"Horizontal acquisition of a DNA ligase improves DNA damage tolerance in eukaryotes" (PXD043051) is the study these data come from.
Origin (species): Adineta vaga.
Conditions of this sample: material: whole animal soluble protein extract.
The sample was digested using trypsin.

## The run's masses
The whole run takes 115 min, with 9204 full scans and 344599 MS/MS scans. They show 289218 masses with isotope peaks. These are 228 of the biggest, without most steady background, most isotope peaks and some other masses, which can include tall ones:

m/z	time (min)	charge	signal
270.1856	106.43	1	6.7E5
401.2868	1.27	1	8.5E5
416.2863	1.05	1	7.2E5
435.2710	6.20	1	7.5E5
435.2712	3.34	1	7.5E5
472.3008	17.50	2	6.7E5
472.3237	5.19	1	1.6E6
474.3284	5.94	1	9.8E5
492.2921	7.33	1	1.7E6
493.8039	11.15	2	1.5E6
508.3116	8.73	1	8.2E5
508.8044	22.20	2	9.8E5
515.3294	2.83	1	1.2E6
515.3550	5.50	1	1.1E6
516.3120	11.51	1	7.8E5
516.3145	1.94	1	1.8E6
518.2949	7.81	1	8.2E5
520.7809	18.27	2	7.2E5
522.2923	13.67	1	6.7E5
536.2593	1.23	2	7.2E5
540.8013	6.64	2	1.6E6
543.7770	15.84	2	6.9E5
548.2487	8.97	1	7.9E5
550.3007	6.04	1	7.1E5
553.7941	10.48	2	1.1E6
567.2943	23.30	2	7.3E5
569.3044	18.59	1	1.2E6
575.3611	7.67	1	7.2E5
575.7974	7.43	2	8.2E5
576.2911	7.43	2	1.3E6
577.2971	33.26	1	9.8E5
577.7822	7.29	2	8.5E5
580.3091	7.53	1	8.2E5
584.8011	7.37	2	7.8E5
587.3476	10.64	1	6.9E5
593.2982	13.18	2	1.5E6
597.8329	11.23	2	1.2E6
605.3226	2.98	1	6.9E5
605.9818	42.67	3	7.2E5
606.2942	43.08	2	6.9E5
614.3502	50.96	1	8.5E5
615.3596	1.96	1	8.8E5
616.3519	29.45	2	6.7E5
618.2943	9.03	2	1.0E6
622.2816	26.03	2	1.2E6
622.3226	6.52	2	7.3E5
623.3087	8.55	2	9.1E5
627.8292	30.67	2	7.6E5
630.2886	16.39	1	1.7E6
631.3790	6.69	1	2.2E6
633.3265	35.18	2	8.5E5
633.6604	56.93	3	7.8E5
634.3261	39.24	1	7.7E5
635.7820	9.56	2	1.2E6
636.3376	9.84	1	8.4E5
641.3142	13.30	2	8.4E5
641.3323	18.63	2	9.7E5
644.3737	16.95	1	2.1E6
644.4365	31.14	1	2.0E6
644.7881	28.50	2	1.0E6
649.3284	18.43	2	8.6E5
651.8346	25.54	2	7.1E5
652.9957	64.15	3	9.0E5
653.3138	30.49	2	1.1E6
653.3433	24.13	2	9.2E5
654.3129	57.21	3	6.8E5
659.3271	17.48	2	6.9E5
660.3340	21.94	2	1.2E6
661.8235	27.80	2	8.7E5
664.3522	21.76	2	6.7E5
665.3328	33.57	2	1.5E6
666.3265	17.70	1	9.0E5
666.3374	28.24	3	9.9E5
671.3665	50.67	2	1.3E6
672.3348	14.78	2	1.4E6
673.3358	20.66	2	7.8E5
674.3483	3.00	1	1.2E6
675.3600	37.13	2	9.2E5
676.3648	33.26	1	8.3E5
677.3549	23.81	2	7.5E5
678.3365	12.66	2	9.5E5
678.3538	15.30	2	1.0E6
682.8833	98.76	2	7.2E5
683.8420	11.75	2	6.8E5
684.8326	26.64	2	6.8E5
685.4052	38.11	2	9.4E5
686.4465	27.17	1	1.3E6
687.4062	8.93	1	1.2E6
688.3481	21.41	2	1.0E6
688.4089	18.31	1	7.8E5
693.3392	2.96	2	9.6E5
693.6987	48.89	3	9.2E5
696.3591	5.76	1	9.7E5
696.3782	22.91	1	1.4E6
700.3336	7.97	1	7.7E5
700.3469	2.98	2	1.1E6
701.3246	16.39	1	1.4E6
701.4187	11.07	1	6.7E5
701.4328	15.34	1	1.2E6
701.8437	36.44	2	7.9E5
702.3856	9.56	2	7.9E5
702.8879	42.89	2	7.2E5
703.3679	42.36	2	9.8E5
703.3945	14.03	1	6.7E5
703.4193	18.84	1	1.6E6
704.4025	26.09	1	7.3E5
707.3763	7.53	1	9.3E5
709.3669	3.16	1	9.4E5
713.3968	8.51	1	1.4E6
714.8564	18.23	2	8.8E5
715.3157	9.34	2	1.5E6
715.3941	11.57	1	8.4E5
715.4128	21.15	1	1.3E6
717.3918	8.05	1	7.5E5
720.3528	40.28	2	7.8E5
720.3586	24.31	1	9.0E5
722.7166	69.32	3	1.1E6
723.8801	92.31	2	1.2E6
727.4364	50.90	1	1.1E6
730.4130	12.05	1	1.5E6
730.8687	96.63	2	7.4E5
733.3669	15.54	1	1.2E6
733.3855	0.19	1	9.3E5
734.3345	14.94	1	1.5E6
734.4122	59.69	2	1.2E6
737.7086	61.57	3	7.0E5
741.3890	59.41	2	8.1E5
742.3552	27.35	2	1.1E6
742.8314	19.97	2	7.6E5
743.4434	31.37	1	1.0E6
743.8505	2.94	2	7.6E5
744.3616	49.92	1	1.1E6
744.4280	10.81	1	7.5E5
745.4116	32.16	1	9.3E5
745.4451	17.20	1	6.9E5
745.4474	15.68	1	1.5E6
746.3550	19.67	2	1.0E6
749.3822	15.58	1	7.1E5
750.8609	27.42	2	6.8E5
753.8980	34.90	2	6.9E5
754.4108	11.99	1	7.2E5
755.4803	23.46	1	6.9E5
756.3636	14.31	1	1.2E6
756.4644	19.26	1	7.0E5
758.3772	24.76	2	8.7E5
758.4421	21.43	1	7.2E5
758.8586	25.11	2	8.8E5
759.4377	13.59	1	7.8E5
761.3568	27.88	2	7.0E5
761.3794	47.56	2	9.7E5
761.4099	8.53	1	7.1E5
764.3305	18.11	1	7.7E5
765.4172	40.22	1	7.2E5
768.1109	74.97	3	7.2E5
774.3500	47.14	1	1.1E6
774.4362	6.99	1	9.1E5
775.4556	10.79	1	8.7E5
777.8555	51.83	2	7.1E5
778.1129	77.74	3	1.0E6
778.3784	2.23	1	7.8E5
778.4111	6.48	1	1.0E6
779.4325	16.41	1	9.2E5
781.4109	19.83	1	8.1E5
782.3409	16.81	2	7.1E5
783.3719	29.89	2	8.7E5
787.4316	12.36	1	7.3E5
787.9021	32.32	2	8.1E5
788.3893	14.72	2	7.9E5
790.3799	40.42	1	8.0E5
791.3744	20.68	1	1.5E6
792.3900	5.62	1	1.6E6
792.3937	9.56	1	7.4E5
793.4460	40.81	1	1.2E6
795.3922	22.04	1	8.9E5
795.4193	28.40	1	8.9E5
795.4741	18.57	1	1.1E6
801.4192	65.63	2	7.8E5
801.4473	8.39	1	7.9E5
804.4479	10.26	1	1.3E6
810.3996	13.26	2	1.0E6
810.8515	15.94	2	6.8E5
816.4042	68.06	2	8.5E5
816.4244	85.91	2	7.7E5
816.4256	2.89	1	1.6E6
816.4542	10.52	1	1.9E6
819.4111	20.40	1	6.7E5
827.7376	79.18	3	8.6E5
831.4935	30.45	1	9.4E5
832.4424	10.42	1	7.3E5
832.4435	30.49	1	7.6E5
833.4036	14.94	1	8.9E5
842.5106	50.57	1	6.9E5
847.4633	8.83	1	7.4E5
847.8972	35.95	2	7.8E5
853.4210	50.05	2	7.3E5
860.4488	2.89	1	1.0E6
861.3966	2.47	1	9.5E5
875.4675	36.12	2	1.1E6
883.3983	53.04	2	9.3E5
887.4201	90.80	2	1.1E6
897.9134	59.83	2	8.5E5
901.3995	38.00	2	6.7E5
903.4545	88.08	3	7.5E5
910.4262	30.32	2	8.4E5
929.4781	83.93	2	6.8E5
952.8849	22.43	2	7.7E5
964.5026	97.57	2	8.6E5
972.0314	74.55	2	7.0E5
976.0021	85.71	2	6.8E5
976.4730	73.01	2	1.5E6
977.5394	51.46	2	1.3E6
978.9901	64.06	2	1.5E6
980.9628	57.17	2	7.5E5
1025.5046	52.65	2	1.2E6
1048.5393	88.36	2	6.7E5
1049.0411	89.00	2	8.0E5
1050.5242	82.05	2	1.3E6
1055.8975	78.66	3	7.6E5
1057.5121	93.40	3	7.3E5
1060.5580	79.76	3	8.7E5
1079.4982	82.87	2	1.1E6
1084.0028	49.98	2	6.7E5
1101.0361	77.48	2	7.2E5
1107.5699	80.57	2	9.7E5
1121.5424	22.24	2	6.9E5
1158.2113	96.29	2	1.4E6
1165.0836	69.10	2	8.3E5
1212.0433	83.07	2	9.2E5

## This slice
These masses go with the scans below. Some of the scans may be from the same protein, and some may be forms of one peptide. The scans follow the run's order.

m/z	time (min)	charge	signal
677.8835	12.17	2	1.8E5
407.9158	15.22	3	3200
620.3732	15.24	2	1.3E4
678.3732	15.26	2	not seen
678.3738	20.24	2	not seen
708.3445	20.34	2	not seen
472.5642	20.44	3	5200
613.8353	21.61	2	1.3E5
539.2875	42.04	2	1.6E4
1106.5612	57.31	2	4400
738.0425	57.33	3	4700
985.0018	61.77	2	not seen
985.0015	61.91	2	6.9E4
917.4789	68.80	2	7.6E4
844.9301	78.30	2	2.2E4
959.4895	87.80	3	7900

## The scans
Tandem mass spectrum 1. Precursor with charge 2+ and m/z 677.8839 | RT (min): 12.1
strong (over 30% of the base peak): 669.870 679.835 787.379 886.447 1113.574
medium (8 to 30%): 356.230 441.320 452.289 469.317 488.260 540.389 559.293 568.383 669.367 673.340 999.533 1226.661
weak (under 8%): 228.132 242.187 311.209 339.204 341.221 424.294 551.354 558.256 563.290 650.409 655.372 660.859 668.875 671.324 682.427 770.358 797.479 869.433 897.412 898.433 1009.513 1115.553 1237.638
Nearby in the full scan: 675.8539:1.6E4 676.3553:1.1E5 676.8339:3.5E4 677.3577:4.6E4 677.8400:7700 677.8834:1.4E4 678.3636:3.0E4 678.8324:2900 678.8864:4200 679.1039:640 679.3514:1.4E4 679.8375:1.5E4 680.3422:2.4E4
Candidate peptides:
1. KINIVSDPNQAR, 90%
From: Ig-like domain-containing protein (JYZ213_LOCUS29756, A0A815A7R7, Adineta steineri)
Explained peaks: 886.45 -> y8; 787.38 -> y7; 1113.57 -> y10; 669.87 -> prec-NH3^2+i; 669.37 -> prec-NH3^2; 568.38 -> b5; 999.53 -> y9; 469.32 -> b4; 441.32 -> a4; 1226.66 -> y11; 540.39 -> a5; 488.26 -> y4; 356.23 -> b3; 452.29 -> b4-NH3; 339.20 -> b3-NH3; 869.43 -> y8-NH3; 770.36 -> y7-NH3; 551.35 -> b5-NH3; 341.22 -> internal-INI; 668.88 -> prec-H2O^2; 242.19 -> b2

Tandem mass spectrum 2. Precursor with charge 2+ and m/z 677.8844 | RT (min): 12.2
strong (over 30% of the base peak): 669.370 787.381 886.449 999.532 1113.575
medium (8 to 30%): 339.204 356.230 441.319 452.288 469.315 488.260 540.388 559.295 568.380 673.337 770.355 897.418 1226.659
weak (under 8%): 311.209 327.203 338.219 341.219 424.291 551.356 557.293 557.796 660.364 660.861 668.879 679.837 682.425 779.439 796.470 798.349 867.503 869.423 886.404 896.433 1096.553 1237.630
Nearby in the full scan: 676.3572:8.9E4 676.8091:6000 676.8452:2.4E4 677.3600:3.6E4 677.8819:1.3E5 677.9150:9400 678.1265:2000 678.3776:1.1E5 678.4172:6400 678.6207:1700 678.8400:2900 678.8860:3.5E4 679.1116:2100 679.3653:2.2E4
Same precursor as scan 1 and at about the same time. Recurring here: that scan's b4, b5, y4, y7, y8, y9, y10 and y11.
Candidate peptides:
1. KINIVSDPNQAR, 85%
2. other, 15%
From: Ig-like domain-containing protein (JYZ213_LOCUS29756, A0A815A7R7, Adineta steineri)
Explained peaks: 886.45 -> y8; 787.38 -> y7; 1113.58 -> y10; 669.37 -> prec-NH3^2; 999.53 -> y9; 568.38 -> b5; 469.32 -> b4; 441.32 -> a4; 1226.66 -> y11; 488.26 -> y4; 540.39 -> a5; 356.23 -> b3; 339.20 -> b3-NH3; 770.36 -> y7-NH3; 452.29 -> b4-NH3; 869.42 -> y8-NH3; 668.88 -> prec-H2O^2; 551.36 -> b5-NH3; 1096.55 -> y10-NH3; 338.22 -> b3-H2O; 867.50 -> b8; 557.29 -> y10^2; 341.22 -> internal-INI

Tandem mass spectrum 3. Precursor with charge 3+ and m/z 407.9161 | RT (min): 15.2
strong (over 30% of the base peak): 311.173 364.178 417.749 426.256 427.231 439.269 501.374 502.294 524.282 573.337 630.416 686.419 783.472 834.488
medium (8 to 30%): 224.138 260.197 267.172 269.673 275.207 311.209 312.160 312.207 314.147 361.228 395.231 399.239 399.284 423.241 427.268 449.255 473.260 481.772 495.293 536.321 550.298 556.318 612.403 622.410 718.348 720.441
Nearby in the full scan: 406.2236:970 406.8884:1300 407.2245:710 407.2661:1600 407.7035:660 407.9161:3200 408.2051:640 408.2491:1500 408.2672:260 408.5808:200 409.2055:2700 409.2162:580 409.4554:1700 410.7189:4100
Candidate peptides:
1. QIS(-18.01)KPLANQIK, 85%
2. other, 15%
From: OPA3-like protein (EDS130_LOCUS2176, A0A813PHU9, Adineta ricciae)
Explained peaks: 686.42 -> y6; 439.27 -> b4; 573.34 -> y5; 834.49 -> b8; 311.17 -> b3; 417.75 -> b8^2; 502.29 -> y4; 783.47 -> y7; 524.28 -> internal-PLANQ; 427.23 -> internal-LANQ; 311.21 -> internal-IS(-18.01)K; 556.32 -> y5-NH3; 720.44 -> b7; 314.15 -> internal-ANQ; 481.77 -> b9^2; 473.26 -> b9-NH3^2; 260.20 -> y2; 224.14 -> b2-H2O; 536.32 -> b5

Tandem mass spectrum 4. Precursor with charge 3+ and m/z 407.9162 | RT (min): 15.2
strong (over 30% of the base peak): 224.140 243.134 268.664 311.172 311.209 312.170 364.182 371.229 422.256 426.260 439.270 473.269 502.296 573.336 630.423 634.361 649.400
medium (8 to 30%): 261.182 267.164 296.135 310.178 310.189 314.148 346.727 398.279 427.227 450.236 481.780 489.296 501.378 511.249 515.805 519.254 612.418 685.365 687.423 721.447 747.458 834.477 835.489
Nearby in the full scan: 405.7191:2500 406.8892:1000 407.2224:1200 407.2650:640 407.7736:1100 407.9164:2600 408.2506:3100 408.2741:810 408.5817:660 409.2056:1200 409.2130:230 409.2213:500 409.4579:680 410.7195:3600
Same precursor as scan 3 and at about the same time. Recurring here: scan 3's b3, b4, b8, b9^2, y4 and y5.
Candidate peptides:
1. QIS(-18.01)KPLANQIK, 80%
2. other, 20%
From: OPA3-like protein (EDS130_LOCUS2176, A0A813PHU9, Adineta ricciae), if the peptide is right
Explained peaks: 573.34 -> y5; 439.27 -> b4; 502.30 -> y4; 224.14 -> b2-H2O; 268.66 -> b5^2; 473.27 -> b9-NH3^2; 371.23 -> y3-NH3; 311.17 -> b3; 649.40 -> b6; 311.21 -> internal-IS(-18.01)K; 834.48 -> b8; 481.78 -> b9^2; 314.15 -> internal-ANQ

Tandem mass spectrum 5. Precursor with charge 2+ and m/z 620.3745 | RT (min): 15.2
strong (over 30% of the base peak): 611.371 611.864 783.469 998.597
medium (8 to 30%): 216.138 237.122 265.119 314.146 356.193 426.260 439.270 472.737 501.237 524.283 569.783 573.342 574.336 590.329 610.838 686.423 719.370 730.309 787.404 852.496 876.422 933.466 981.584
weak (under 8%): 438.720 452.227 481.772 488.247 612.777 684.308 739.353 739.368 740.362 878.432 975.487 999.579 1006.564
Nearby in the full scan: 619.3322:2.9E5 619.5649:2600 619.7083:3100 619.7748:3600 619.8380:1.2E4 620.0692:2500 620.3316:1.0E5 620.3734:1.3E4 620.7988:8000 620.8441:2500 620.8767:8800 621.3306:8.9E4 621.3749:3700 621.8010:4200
Compared with scan 3, this peptide measures about 18.01 Da heavier. Recurring here: scan 3's y5, y6 and y7. Moved by the same mass: that scan's b8 to 852.50.
Candidate peptides:
1. QISKPLANQIK, 99%
From: OPA3-like protein (EDS130_LOCUS2176, A0A813PHU9, Adineta ricciae)
Explained peaks: 783.47 -> y7; 611.37 -> prec-H2O^2; 611.86 -> prec-NH3^2; 998.60 -> y9; 573.34 -> y5; 852.50 -> b8; 314.15 -> internal-ANQ; 686.42 -> y6; 524.28 -> internal-PLANQ; 981.58 -> y9-NH3; 356.19 -> internal-NQI; 439.27 -> b4-H2O; 481.77 -> b9-H2O^2

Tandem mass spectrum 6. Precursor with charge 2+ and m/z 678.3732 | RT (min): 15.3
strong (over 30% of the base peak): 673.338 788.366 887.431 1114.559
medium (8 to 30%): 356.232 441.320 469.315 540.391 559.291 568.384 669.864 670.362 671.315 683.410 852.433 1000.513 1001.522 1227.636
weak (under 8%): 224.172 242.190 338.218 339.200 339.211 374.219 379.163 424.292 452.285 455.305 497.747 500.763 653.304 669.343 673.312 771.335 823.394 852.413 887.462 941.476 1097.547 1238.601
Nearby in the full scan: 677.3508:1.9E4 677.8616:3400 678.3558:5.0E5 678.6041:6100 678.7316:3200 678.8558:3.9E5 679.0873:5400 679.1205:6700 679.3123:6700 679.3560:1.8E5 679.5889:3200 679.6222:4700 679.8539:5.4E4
Candidate peptides:
1. KINIVSDPN(+0.98)QAR, 45%
2. KINIVDSPN(+0.98)QAR, 45%
Two adjacent residues could be the other way round.
From: Ig-like domain-containing protein (JYZ213_LOCUS29756, A0A815A7R7, Adineta steineri), if the peptide is right
Explained peaks (best match): 788.37 -> y7; 887.43 -> y8; 1114.56 -> y10; 670.36 -> prec-NH3^2+i; 1001.52 -> y9+i; 669.86 -> prec-NH3^2; 1000.51 -> y9; 568.38 -> b5; 469.32 -> b4; 1227.64 -> y11; 441.32 -> a4; 540.39 -> a5; 356.23 -> b3; 452.29 -> b4-NH3; 374.22 -> y3; 242.19 -> b2; 500.76 -> y9^2; 338.22 -> b3-H2O; 339.20 -> b3-NH3; 1097.55 -> y10-NH3; 771.34 -> y7-NH3

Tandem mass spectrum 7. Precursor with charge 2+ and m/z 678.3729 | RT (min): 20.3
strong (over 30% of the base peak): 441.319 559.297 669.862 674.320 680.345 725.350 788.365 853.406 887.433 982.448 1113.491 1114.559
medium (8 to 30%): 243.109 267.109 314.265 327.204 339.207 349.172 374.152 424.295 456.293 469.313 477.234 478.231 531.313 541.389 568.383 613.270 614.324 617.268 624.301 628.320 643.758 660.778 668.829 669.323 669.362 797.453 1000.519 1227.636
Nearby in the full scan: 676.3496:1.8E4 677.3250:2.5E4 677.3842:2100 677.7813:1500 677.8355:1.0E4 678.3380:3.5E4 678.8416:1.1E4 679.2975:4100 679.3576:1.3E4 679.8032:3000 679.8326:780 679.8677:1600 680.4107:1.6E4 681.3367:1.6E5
Candidate peptides:
1. KINIVSDPNQ(+0.98)AR, 40%
2. KINIVSDPN(+0.98)QAR, 25%
3. other, 35%
These differ only in where the modification sits.
From: Ig-like domain-containing protein (JYZ213_LOCUS29756, A0A815A7R7, Adineta steineri), if the peptide is right
Explained peaks (best match): 887.43 -> y8; 788.37 -> y7; 1114.56 -> y10; 669.86 -> prec-NH3^2; 441.32 -> a4; 1000.52 -> y9; 469.31 -> b4; 568.38 -> b5; 1227.64 -> y11; 339.21 -> b3-NH3; 669.36 -> prec-H2O^2; 614.32 -> y11^2; 327.20 -> internal-NIV

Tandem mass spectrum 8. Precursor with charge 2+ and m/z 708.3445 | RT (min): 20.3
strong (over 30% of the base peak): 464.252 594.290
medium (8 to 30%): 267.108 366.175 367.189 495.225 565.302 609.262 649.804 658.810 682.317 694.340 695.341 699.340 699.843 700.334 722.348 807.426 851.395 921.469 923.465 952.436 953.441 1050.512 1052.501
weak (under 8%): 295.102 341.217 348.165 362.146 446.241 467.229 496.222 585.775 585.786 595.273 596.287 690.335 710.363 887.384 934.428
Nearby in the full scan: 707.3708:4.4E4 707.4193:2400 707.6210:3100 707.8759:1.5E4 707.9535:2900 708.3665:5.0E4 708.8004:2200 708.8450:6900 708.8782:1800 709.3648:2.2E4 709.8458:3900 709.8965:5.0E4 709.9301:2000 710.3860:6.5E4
Candidate peptides:
1. VEHENIETPYGK, 99%
From: Purine nucleoside phosphorylase (BJG266_LOCUS37336, A0A818LVY3, Adineta steineri)
Explained peaks: 594.29 -> y10^2; 464.25 -> y4; 609.26 -> b5; 366.18 -> b3; 921.47 -> y8; 953.44 -> b8+i; 565.30 -> y5; 722.35 -> b6; 952.44 -> b8; 1050.51 -> y9; 267.11 -> internal-EH; 495.23 -> b4; 658.81 -> y11^2; 699.84 -> prec-H2O^2+i; 694.34 -> y6; 699.34 -> prec-H2O^2; 807.43 -> y7; 649.80 -> y11-H2O^2; 851.40 -> b7; 934.43 -> b8-H2O; 446.24 -> y4-H2O; 348.17 -> b3-H2O; 467.23 -> a4; 585.78 -> y10-NH3^2

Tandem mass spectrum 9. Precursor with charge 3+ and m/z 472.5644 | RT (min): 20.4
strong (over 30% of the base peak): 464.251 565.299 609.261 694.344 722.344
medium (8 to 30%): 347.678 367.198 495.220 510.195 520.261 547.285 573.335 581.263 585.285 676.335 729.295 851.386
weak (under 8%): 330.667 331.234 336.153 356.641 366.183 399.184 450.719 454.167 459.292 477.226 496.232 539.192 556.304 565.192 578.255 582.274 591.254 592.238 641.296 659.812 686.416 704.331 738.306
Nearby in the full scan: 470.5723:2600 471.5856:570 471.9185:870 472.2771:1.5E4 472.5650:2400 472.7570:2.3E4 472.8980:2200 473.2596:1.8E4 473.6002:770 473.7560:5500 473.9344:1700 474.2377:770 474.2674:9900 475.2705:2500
Same neutral mass as scan 8, in a different charge state and at about the same time. Shared peaks include scan 8's b3, b4, b5, b6, b7, y4, y5 and y6.
Candidate peptides:
1. VEHENIETPYGK, 99%
From: Purine nucleoside phosphorylase (BJG266_LOCUS37336, A0A818LVY3, Adineta steineri)
Explained peaks: 609.26 -> b5; 464.25 -> y4; 694.34 -> y6; 565.30 -> y5; 722.34 -> b6; 367.20 -> y3; 676.34 -> y6-H2O; 851.39 -> b7; 347.68 -> y6^2; 495.22 -> b4; 510.20 -> internal-EHEN; 547.29 -> y5-H2O; 585.29 -> y10-H2O^2; 591.25 -> b5-H2O; 366.18 -> b3; 592.24 -> b5-NH3; 704.33 -> b6-H2O

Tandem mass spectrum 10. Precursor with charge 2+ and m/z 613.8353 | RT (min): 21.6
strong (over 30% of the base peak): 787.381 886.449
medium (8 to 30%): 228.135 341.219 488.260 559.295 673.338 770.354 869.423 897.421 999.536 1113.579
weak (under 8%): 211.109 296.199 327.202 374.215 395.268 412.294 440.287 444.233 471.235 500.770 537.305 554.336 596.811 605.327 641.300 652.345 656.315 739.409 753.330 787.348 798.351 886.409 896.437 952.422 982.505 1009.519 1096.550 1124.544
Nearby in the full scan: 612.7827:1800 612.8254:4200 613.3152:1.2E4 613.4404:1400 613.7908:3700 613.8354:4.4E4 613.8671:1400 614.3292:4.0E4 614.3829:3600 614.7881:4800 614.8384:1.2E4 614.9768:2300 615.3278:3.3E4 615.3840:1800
Compared with scan 1, the neutral mass is about 128.10 Da lighter. Recurring here: that scan's y4, y7, y8, y9 and y10. Moved by the same mass: that scan's b3 to 228.14 (b2 here), b4 to 341.22 (b3 here), b5 to 440.29 (b4 here).
Candidate peptides:
1. INIVSDPNQAR, 90%
From: Ig-like domain-containing protein (JYZ213_LOCUS29756, A0A815A7R7, Adineta steineri)
Explained peaks: 787.38 -> y7; 886.45 -> y8; 999.54 -> y9; 228.14 -> b2; 341.22 -> b3; 488.26 -> y4; 770.35 -> y7-NH3; 869.42 -> y8-NH3; 1113.58 -> y10; 440.29 -> b4; 982.51 -> y9-NH3; 605.33 -> prec-NH3^2; 1096.55 -> y10-NH3; 471.24 -> y4-NH3; 374.22 -> y3; 211.11 -> b2-NH3; 412.29 -> a4; 739.41 -> b7

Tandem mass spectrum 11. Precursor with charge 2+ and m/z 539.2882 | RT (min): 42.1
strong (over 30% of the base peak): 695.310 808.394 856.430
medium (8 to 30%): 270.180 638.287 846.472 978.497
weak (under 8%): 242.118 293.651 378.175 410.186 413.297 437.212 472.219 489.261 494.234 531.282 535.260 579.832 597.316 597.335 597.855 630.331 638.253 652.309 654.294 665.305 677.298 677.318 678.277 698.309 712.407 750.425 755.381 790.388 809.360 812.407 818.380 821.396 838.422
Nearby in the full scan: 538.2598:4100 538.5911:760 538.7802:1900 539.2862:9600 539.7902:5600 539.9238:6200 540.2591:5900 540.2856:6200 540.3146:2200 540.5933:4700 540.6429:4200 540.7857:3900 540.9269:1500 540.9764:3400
Candidate peptides:
1. VGIIGGSGFDR, 99%
From: Purine nucleoside phosphorylase (BJG266_LOCUS37336, A0A818LVY3, Adineta steineri)
Explained peaks: 695.31 -> y7; 808.39 -> y8; 638.29 -> y6; 978.50 -> y10; 270.18 -> b3; 677.30 -> y7-H2O; 494.23 -> y4; 678.28 -> y7-NH3; 790.39 -> y8-H2O; 437.21 -> y3

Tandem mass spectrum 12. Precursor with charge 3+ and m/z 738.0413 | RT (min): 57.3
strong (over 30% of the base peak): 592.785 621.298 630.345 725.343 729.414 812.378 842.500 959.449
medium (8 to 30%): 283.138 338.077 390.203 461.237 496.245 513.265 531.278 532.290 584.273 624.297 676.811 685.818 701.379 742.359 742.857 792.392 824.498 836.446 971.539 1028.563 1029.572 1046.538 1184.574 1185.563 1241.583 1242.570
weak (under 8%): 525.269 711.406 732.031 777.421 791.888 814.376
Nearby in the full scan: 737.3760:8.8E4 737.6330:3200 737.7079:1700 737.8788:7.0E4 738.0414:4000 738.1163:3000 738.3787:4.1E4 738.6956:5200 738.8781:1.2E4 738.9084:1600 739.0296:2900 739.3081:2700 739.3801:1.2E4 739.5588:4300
Candidate peptides:
1. DKSTVVVIEGPQFSTYAENK, 99%
From: Purine nucleoside phosphorylase (BJG266_LOCUS37336, A0A818LVY3, Adineta steineri)
Explained peaks: 729.41 -> b7; 812.38 -> y7; 630.35 -> b6; 592.79 -> y10^2; 959.45 -> y8; 725.34 -> y6; 621.30 -> y11^2; 842.50 -> b8; 971.54 -> b9; 584.27 -> y10-NH3^2; 685.82 -> y12^2; 742.86 -> y13^2+i; 742.36 -> y13^2; 531.28 -> b5; 1241.58 -> y11; 461.24 -> y4; 624.30 -> y5; 1028.56 -> b10; 676.81 -> y12-H2O^2; 792.39 -> y14^2+i; 1184.57 -> y10; 390.20 -> y3; 513.27 -> b5-H2O; 824.50 -> b8-H2O; 283.14 -> internal-GPQ; 732.03 -> prec-H2O^3; 791.89 -> y14^2; 711.41 -> b7-H2O

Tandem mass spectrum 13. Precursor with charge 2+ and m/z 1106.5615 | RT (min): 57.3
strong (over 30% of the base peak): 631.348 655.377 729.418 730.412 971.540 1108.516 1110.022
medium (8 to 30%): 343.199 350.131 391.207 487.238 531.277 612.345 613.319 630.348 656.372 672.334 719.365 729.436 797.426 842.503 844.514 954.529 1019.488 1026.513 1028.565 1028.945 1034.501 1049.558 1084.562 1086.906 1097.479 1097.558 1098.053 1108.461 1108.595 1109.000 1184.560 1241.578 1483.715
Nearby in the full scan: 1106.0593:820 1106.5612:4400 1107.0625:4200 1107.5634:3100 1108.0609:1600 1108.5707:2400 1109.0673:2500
Same neutral mass as scan 12, in a different charge state and at about the same time. The peaks in common include that scan's b5, b6, b7, b8, b9, b10, y10 and y11.
Candidate peptides:
1. DKSTVVVIEGPQFSTYAENK, 90%
From: Purine nucleoside phosphorylase (BJG266_LOCUS37336, A0A818LVY3, Adineta steineri)
Explained peaks: 971.54 -> b9; 729.42 -> b7; 1098.05 -> prec-NH3^2; 1028.57 -> b10; 842.50 -> b8; 630.35 -> b6; 1483.72 -> y13; 531.28 -> b5; 613.32 -> b6-NH3; 1241.58 -> y11; 1108.60 -> b11-NH3; 954.53 -> b9-NH3; 1184.56 -> y10; 612.35 -> b6-H2O; 1097.56 -> prec-H2O^2

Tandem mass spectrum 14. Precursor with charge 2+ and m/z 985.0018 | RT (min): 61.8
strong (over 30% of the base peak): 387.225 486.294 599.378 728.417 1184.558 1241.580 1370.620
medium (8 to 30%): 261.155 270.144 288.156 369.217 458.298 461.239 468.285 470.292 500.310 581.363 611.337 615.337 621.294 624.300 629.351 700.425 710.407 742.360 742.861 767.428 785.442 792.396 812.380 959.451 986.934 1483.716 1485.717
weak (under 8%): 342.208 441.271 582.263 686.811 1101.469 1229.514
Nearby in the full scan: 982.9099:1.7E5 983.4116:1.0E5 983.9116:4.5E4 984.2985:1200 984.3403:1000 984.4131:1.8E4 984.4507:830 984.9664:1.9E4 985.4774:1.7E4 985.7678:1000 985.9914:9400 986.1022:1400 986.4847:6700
Compared with scan 12, this peptide measures about 243.11 Da lighter. Shared peaks include scan 12's y4, y5, y7, y8, y10, y11, y11^2 and y13^2. Shifted by that mass: scan 12's b5 to 288.16 (b3 here), b6 to 387.23 (b4 here), b7 to 486.29 (b5 here), b8 to 599.38 (b6 here), b9 to 728.42 (b7 here).
Candidate peptides:
1. STVVVIEGPQFSTYAENK, 99%
From: Purine nucleoside phosphorylase (BJG266_LOCUS37336, A0A818LVY3, Adineta steineri)
Explained peaks: 387.23 -> b4; 486.29 -> b5; 599.38 -> b6; 1241.58 -> y11; 728.42 -> b7; 1184.56 -> y10; 1370.62 -> y12; 581.36 -> b6-H2O; 270.14 -> b3-H2O; 458.30 -> a5; 785.44 -> b8; 812.38 -> y7; 468.29 -> b5-H2O; 710.41 -> b7-H2O; 1483.72 -> y13; 369.22 -> b4-H2O; 261.16 -> y2; 767.43 -> b8-H2O; 461.24 -> y4; 288.16 -> b3; 624.30 -> y5; 742.86 -> y13^2+i; 742.36 -> y13^2; 700.43 -> a7; 621.29 -> y11^2; 959.45 -> y8; 441.27 -> internal-VVIE

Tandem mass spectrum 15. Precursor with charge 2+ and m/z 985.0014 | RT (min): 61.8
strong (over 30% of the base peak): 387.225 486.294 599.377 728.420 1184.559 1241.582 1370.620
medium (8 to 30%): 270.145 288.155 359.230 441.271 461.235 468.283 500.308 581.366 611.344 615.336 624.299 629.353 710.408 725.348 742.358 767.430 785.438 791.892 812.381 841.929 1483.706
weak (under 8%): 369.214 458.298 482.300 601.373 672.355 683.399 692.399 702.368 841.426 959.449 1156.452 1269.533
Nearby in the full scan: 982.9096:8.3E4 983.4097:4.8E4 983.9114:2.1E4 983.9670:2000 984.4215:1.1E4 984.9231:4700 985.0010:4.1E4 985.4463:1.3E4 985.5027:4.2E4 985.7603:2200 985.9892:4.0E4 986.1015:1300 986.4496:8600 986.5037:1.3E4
The same precursor as scan 14 and at about the same time. Shared peaks include that scan's y5, y7, y8, y10, y11, y12, y13 and y13^2.
Candidate peptides:
1. STVVVIEGPQFSTYAENK, 99%
From: Purine nucleoside phosphorylase (BJG266_LOCUS37336, A0A818LVY3, Adineta steineri)
Explained peaks: 486.29 -> b5; 1241.58 -> y11; 387.23 -> b4; 728.42 -> b7; 599.38 -> b6; 1184.56 -> y10; 1370.62 -> y12; 785.44 -> b8; 468.28 -> b5-H2O; 461.24 -> y4; 812.38 -> y7; 270.15 -> b3-H2O; 710.41 -> b7-H2O; 624.30 -> y5; 581.37 -> b6-H2O; 288.16 -> b3; 767.43 -> b8-H2O; 1483.71 -> y13; 791.89 -> y14^2; 725.35 -> y6; 441.27 -> internal-VVIE; 841.93 -> y15^2+i; 359.23 -> a4; 742.36 -> y13^2; 458.30 -> a5; 959.45 -> y8; 841.43 -> y15^2; 369.21 -> b4-H2O

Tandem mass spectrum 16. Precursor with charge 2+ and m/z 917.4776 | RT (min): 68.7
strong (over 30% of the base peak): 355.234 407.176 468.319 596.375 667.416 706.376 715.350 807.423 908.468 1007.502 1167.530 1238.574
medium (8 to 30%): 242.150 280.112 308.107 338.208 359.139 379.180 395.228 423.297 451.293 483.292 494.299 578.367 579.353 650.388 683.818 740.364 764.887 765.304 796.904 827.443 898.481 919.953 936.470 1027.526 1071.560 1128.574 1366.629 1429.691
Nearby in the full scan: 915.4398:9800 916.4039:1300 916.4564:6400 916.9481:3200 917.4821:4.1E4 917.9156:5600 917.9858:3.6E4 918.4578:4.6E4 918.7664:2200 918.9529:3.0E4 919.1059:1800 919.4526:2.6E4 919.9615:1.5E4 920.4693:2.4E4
Candidate peptides:
1. QLLLQSC(+71.04)AETPDVAFK, 30%
2. other, 70%
From: Purine nucleoside phosphorylase (BJG266_LOCUS37336, A0A818LVY3, Adineta steineri), if the peptide is right
Explained peaks: 355.23 -> b3; 908.47 -> prec-H2O^2; 1238.57 -> y11; 596.38 -> b5; 468.32 -> b4; 579.35 -> b5-NH3; 451.29 -> b4-NH3; 1366.63 -> y12; 796.90 -> y14^2; 242.15 -> b2; 338.21 -> b3-NH3; 683.82 -> y12^2; 740.36 -> y13^2; 578.37 -> b5-H2O

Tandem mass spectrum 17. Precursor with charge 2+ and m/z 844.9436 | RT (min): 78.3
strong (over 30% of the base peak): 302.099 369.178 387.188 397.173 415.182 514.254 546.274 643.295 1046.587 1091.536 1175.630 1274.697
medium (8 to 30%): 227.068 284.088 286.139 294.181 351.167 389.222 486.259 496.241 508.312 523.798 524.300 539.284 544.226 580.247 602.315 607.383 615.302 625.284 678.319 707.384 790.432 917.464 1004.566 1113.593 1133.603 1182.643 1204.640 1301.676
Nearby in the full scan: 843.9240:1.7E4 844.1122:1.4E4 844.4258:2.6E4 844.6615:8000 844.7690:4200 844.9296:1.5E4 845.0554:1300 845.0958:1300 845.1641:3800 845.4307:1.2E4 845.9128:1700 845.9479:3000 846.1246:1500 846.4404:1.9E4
Candidate peptides:
1. EDGIVDPNEVITIFK, 90%
From: Purine nucleoside phosphorylase (BJG266_LOCUS37336, A0A818LVY3, Adineta steineri)
Explained peaks: 1175.63 -> y10; 415.18 -> b4; 302.10 -> b3; 387.19 -> a4; 397.17 -> b4-H2O; 1274.70 -> y11; 514.25 -> b5; 508.31 -> y4; 496.24 -> b5-H2O; 486.26 -> a5; 227.07 -> b2-H2O; 284.09 -> b3-H2O; 286.14 -> internal-DGI; 294.18 -> y2

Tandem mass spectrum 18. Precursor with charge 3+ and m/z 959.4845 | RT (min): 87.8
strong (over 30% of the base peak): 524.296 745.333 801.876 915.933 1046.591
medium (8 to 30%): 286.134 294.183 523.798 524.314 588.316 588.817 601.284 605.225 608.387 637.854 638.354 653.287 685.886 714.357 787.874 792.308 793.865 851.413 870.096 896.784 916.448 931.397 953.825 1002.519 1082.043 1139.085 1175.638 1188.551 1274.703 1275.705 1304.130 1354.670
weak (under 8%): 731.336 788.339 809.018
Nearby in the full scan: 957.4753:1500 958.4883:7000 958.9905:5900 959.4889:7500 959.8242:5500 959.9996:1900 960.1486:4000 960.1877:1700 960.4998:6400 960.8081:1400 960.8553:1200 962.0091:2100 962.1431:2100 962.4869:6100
Against scan 17, this peptide measures about 1187.56 Da heavier. Recurring here: scan 17's y2, y10 and y11.
Candidate peptides:
1. GIVTDDIC(+57.02)WKEDGIVDPNEVITIFK, 90%
From: Purine nucleoside phosphorylase (BJG266_LOCUS37336, A0A818LVY3, Adineta steineri)
Explained peaks: 745.33 -> b13^2; 801.88 -> b14^2; 851.41 -> b15^2; 1175.64 -> y10; 1304.13 -> y22^2; 1275.71 -> y11+i; 1274.70 -> y11; 953.83 -> prec-NH3^3; 1082.04 -> y18^2; 601.28 -> b6; 714.36 -> b7; 637.85 -> y11^2; 588.32 -> y10^2; 294.18 -> y2; 1188.55 -> b10; 685.89 -> y12-NH3^2

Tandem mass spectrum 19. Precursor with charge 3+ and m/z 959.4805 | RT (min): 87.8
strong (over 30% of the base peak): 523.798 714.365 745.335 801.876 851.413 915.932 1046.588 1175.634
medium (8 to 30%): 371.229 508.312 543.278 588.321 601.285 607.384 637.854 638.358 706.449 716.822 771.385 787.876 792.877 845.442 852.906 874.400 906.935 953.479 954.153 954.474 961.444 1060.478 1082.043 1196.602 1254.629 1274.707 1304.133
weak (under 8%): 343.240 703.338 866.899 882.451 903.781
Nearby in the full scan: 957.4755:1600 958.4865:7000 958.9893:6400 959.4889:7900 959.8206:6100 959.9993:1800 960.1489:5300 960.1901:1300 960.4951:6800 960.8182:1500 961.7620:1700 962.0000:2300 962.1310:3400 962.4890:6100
Same precursor as scan 18 and at about the same time. The peaks in common include scan 18's b14^2, b15^2, y10, y10^2, y11, y11^2, y18^2 and y22^2.
Candidate peptides:
1. GIVTDDIC(+57.02)WKEDGIVDPNEVITIFK, 90%
From: Purine nucleoside phosphorylase (BJG266_LOCUS37336, A0A818LVY3, Adineta steineri)
Explained peaks: 851.41 -> b15^2; 801.88 -> b14^2; 1175.63 -> y10; 745.34 -> b13^2; 714.37 -> b7; 638.36 -> y11^2+i; 1304.13 -> y22^2; 637.85 -> y11^2; 601.29 -> b6; 874.40 -> b8; 1082.04 -> y18^2; 371.23 -> b4; 1274.71 -> y11; 508.31 -> y4; 588.32 -> y10^2; 792.88 -> b14-H2O^2; 953.48 -> prec-H2O^3; 716.82 -> b12^2; 1060.48 -> b9

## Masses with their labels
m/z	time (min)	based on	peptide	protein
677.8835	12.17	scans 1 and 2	KINIVSDPNQAR	Ig-like domain-containing protein (A0A815A7R7)
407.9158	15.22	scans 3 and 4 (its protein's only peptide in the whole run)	QIS(-18.01)KPLANQIK	OPA3-like protein (A0A813PHU9) (rests on one peptide)
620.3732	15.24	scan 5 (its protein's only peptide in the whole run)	QISKPLANQIK	OPA3-like protein (A0A813PHU9) (rests on one peptide)
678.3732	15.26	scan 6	KINIVSDPN(+0.98)QAR (only a guess)	Ig-like domain-containing protein (A0A815A7R7), if the peptide is right
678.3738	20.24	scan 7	KINIVSDPNQ(+0.98)AR (only a guess)	Ig-like domain-containing protein (A0A815A7R7), if the peptide is right
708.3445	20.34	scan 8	VEHENIETPYGK	Purine nucleoside phosphorylase (A0A818LVY3)
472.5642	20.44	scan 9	VEHENIETPYGK	Purine nucleoside phosphorylase (A0A818LVY3)
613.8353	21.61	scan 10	INIVSDPNQAR	Ig-like domain-containing protein (A0A815A7R7)
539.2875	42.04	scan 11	VGIIGGSGFDR	Purine nucleoside phosphorylase (A0A818LVY3)
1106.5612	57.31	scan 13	DKSTVVVIEGPQFSTYAENK	Purine nucleoside phosphorylase (A0A818LVY3)
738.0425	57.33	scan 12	DKSTVVVIEGPQFSTYAENK	Purine nucleoside phosphorylase (A0A818LVY3)
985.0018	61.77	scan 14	STVVVIEGPQFSTYAENK	Purine nucleoside phosphorylase (A0A818LVY3)
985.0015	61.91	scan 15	STVVVIEGPQFSTYAENK	Purine nucleoside phosphorylase (A0A818LVY3)
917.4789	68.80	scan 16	QLLLQSC(+71.04)AETPDVAFK (only a guess)	Purine nucleoside phosphorylase (A0A818LVY3), if the peptide is right
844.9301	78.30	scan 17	EDGIVDPNEVITIFK	Purine nucleoside phosphorylase (A0A818LVY3)
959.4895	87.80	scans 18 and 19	GIVTDDIC(+57.02)WKEDGIVDPNEVITIFK	Purine nucleoside phosphorylase (A0A818LVY3)

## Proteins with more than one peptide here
- Scans 1, 2 and 10: 2 peptides of Ig-like domain-containing protein (JYZ213_LOCUS29756, A0A815A7R7, Adineta steineri). These scans cover residues 816-827 of its 857 residues. Scans 6 and 7 may belong here too.
- Scans 8, 9, 11, 12, 13, 14, 15, 17, 18 and 19: 6 peptides of Purine nucleoside phosphorylase (BJG266_LOCUS37336, A0A818LVY3, Adineta steineri). These scans cover residues 7-17, 25-36, 162-181 and 213-237 of its 277 residues. Scan 16 may belong here too.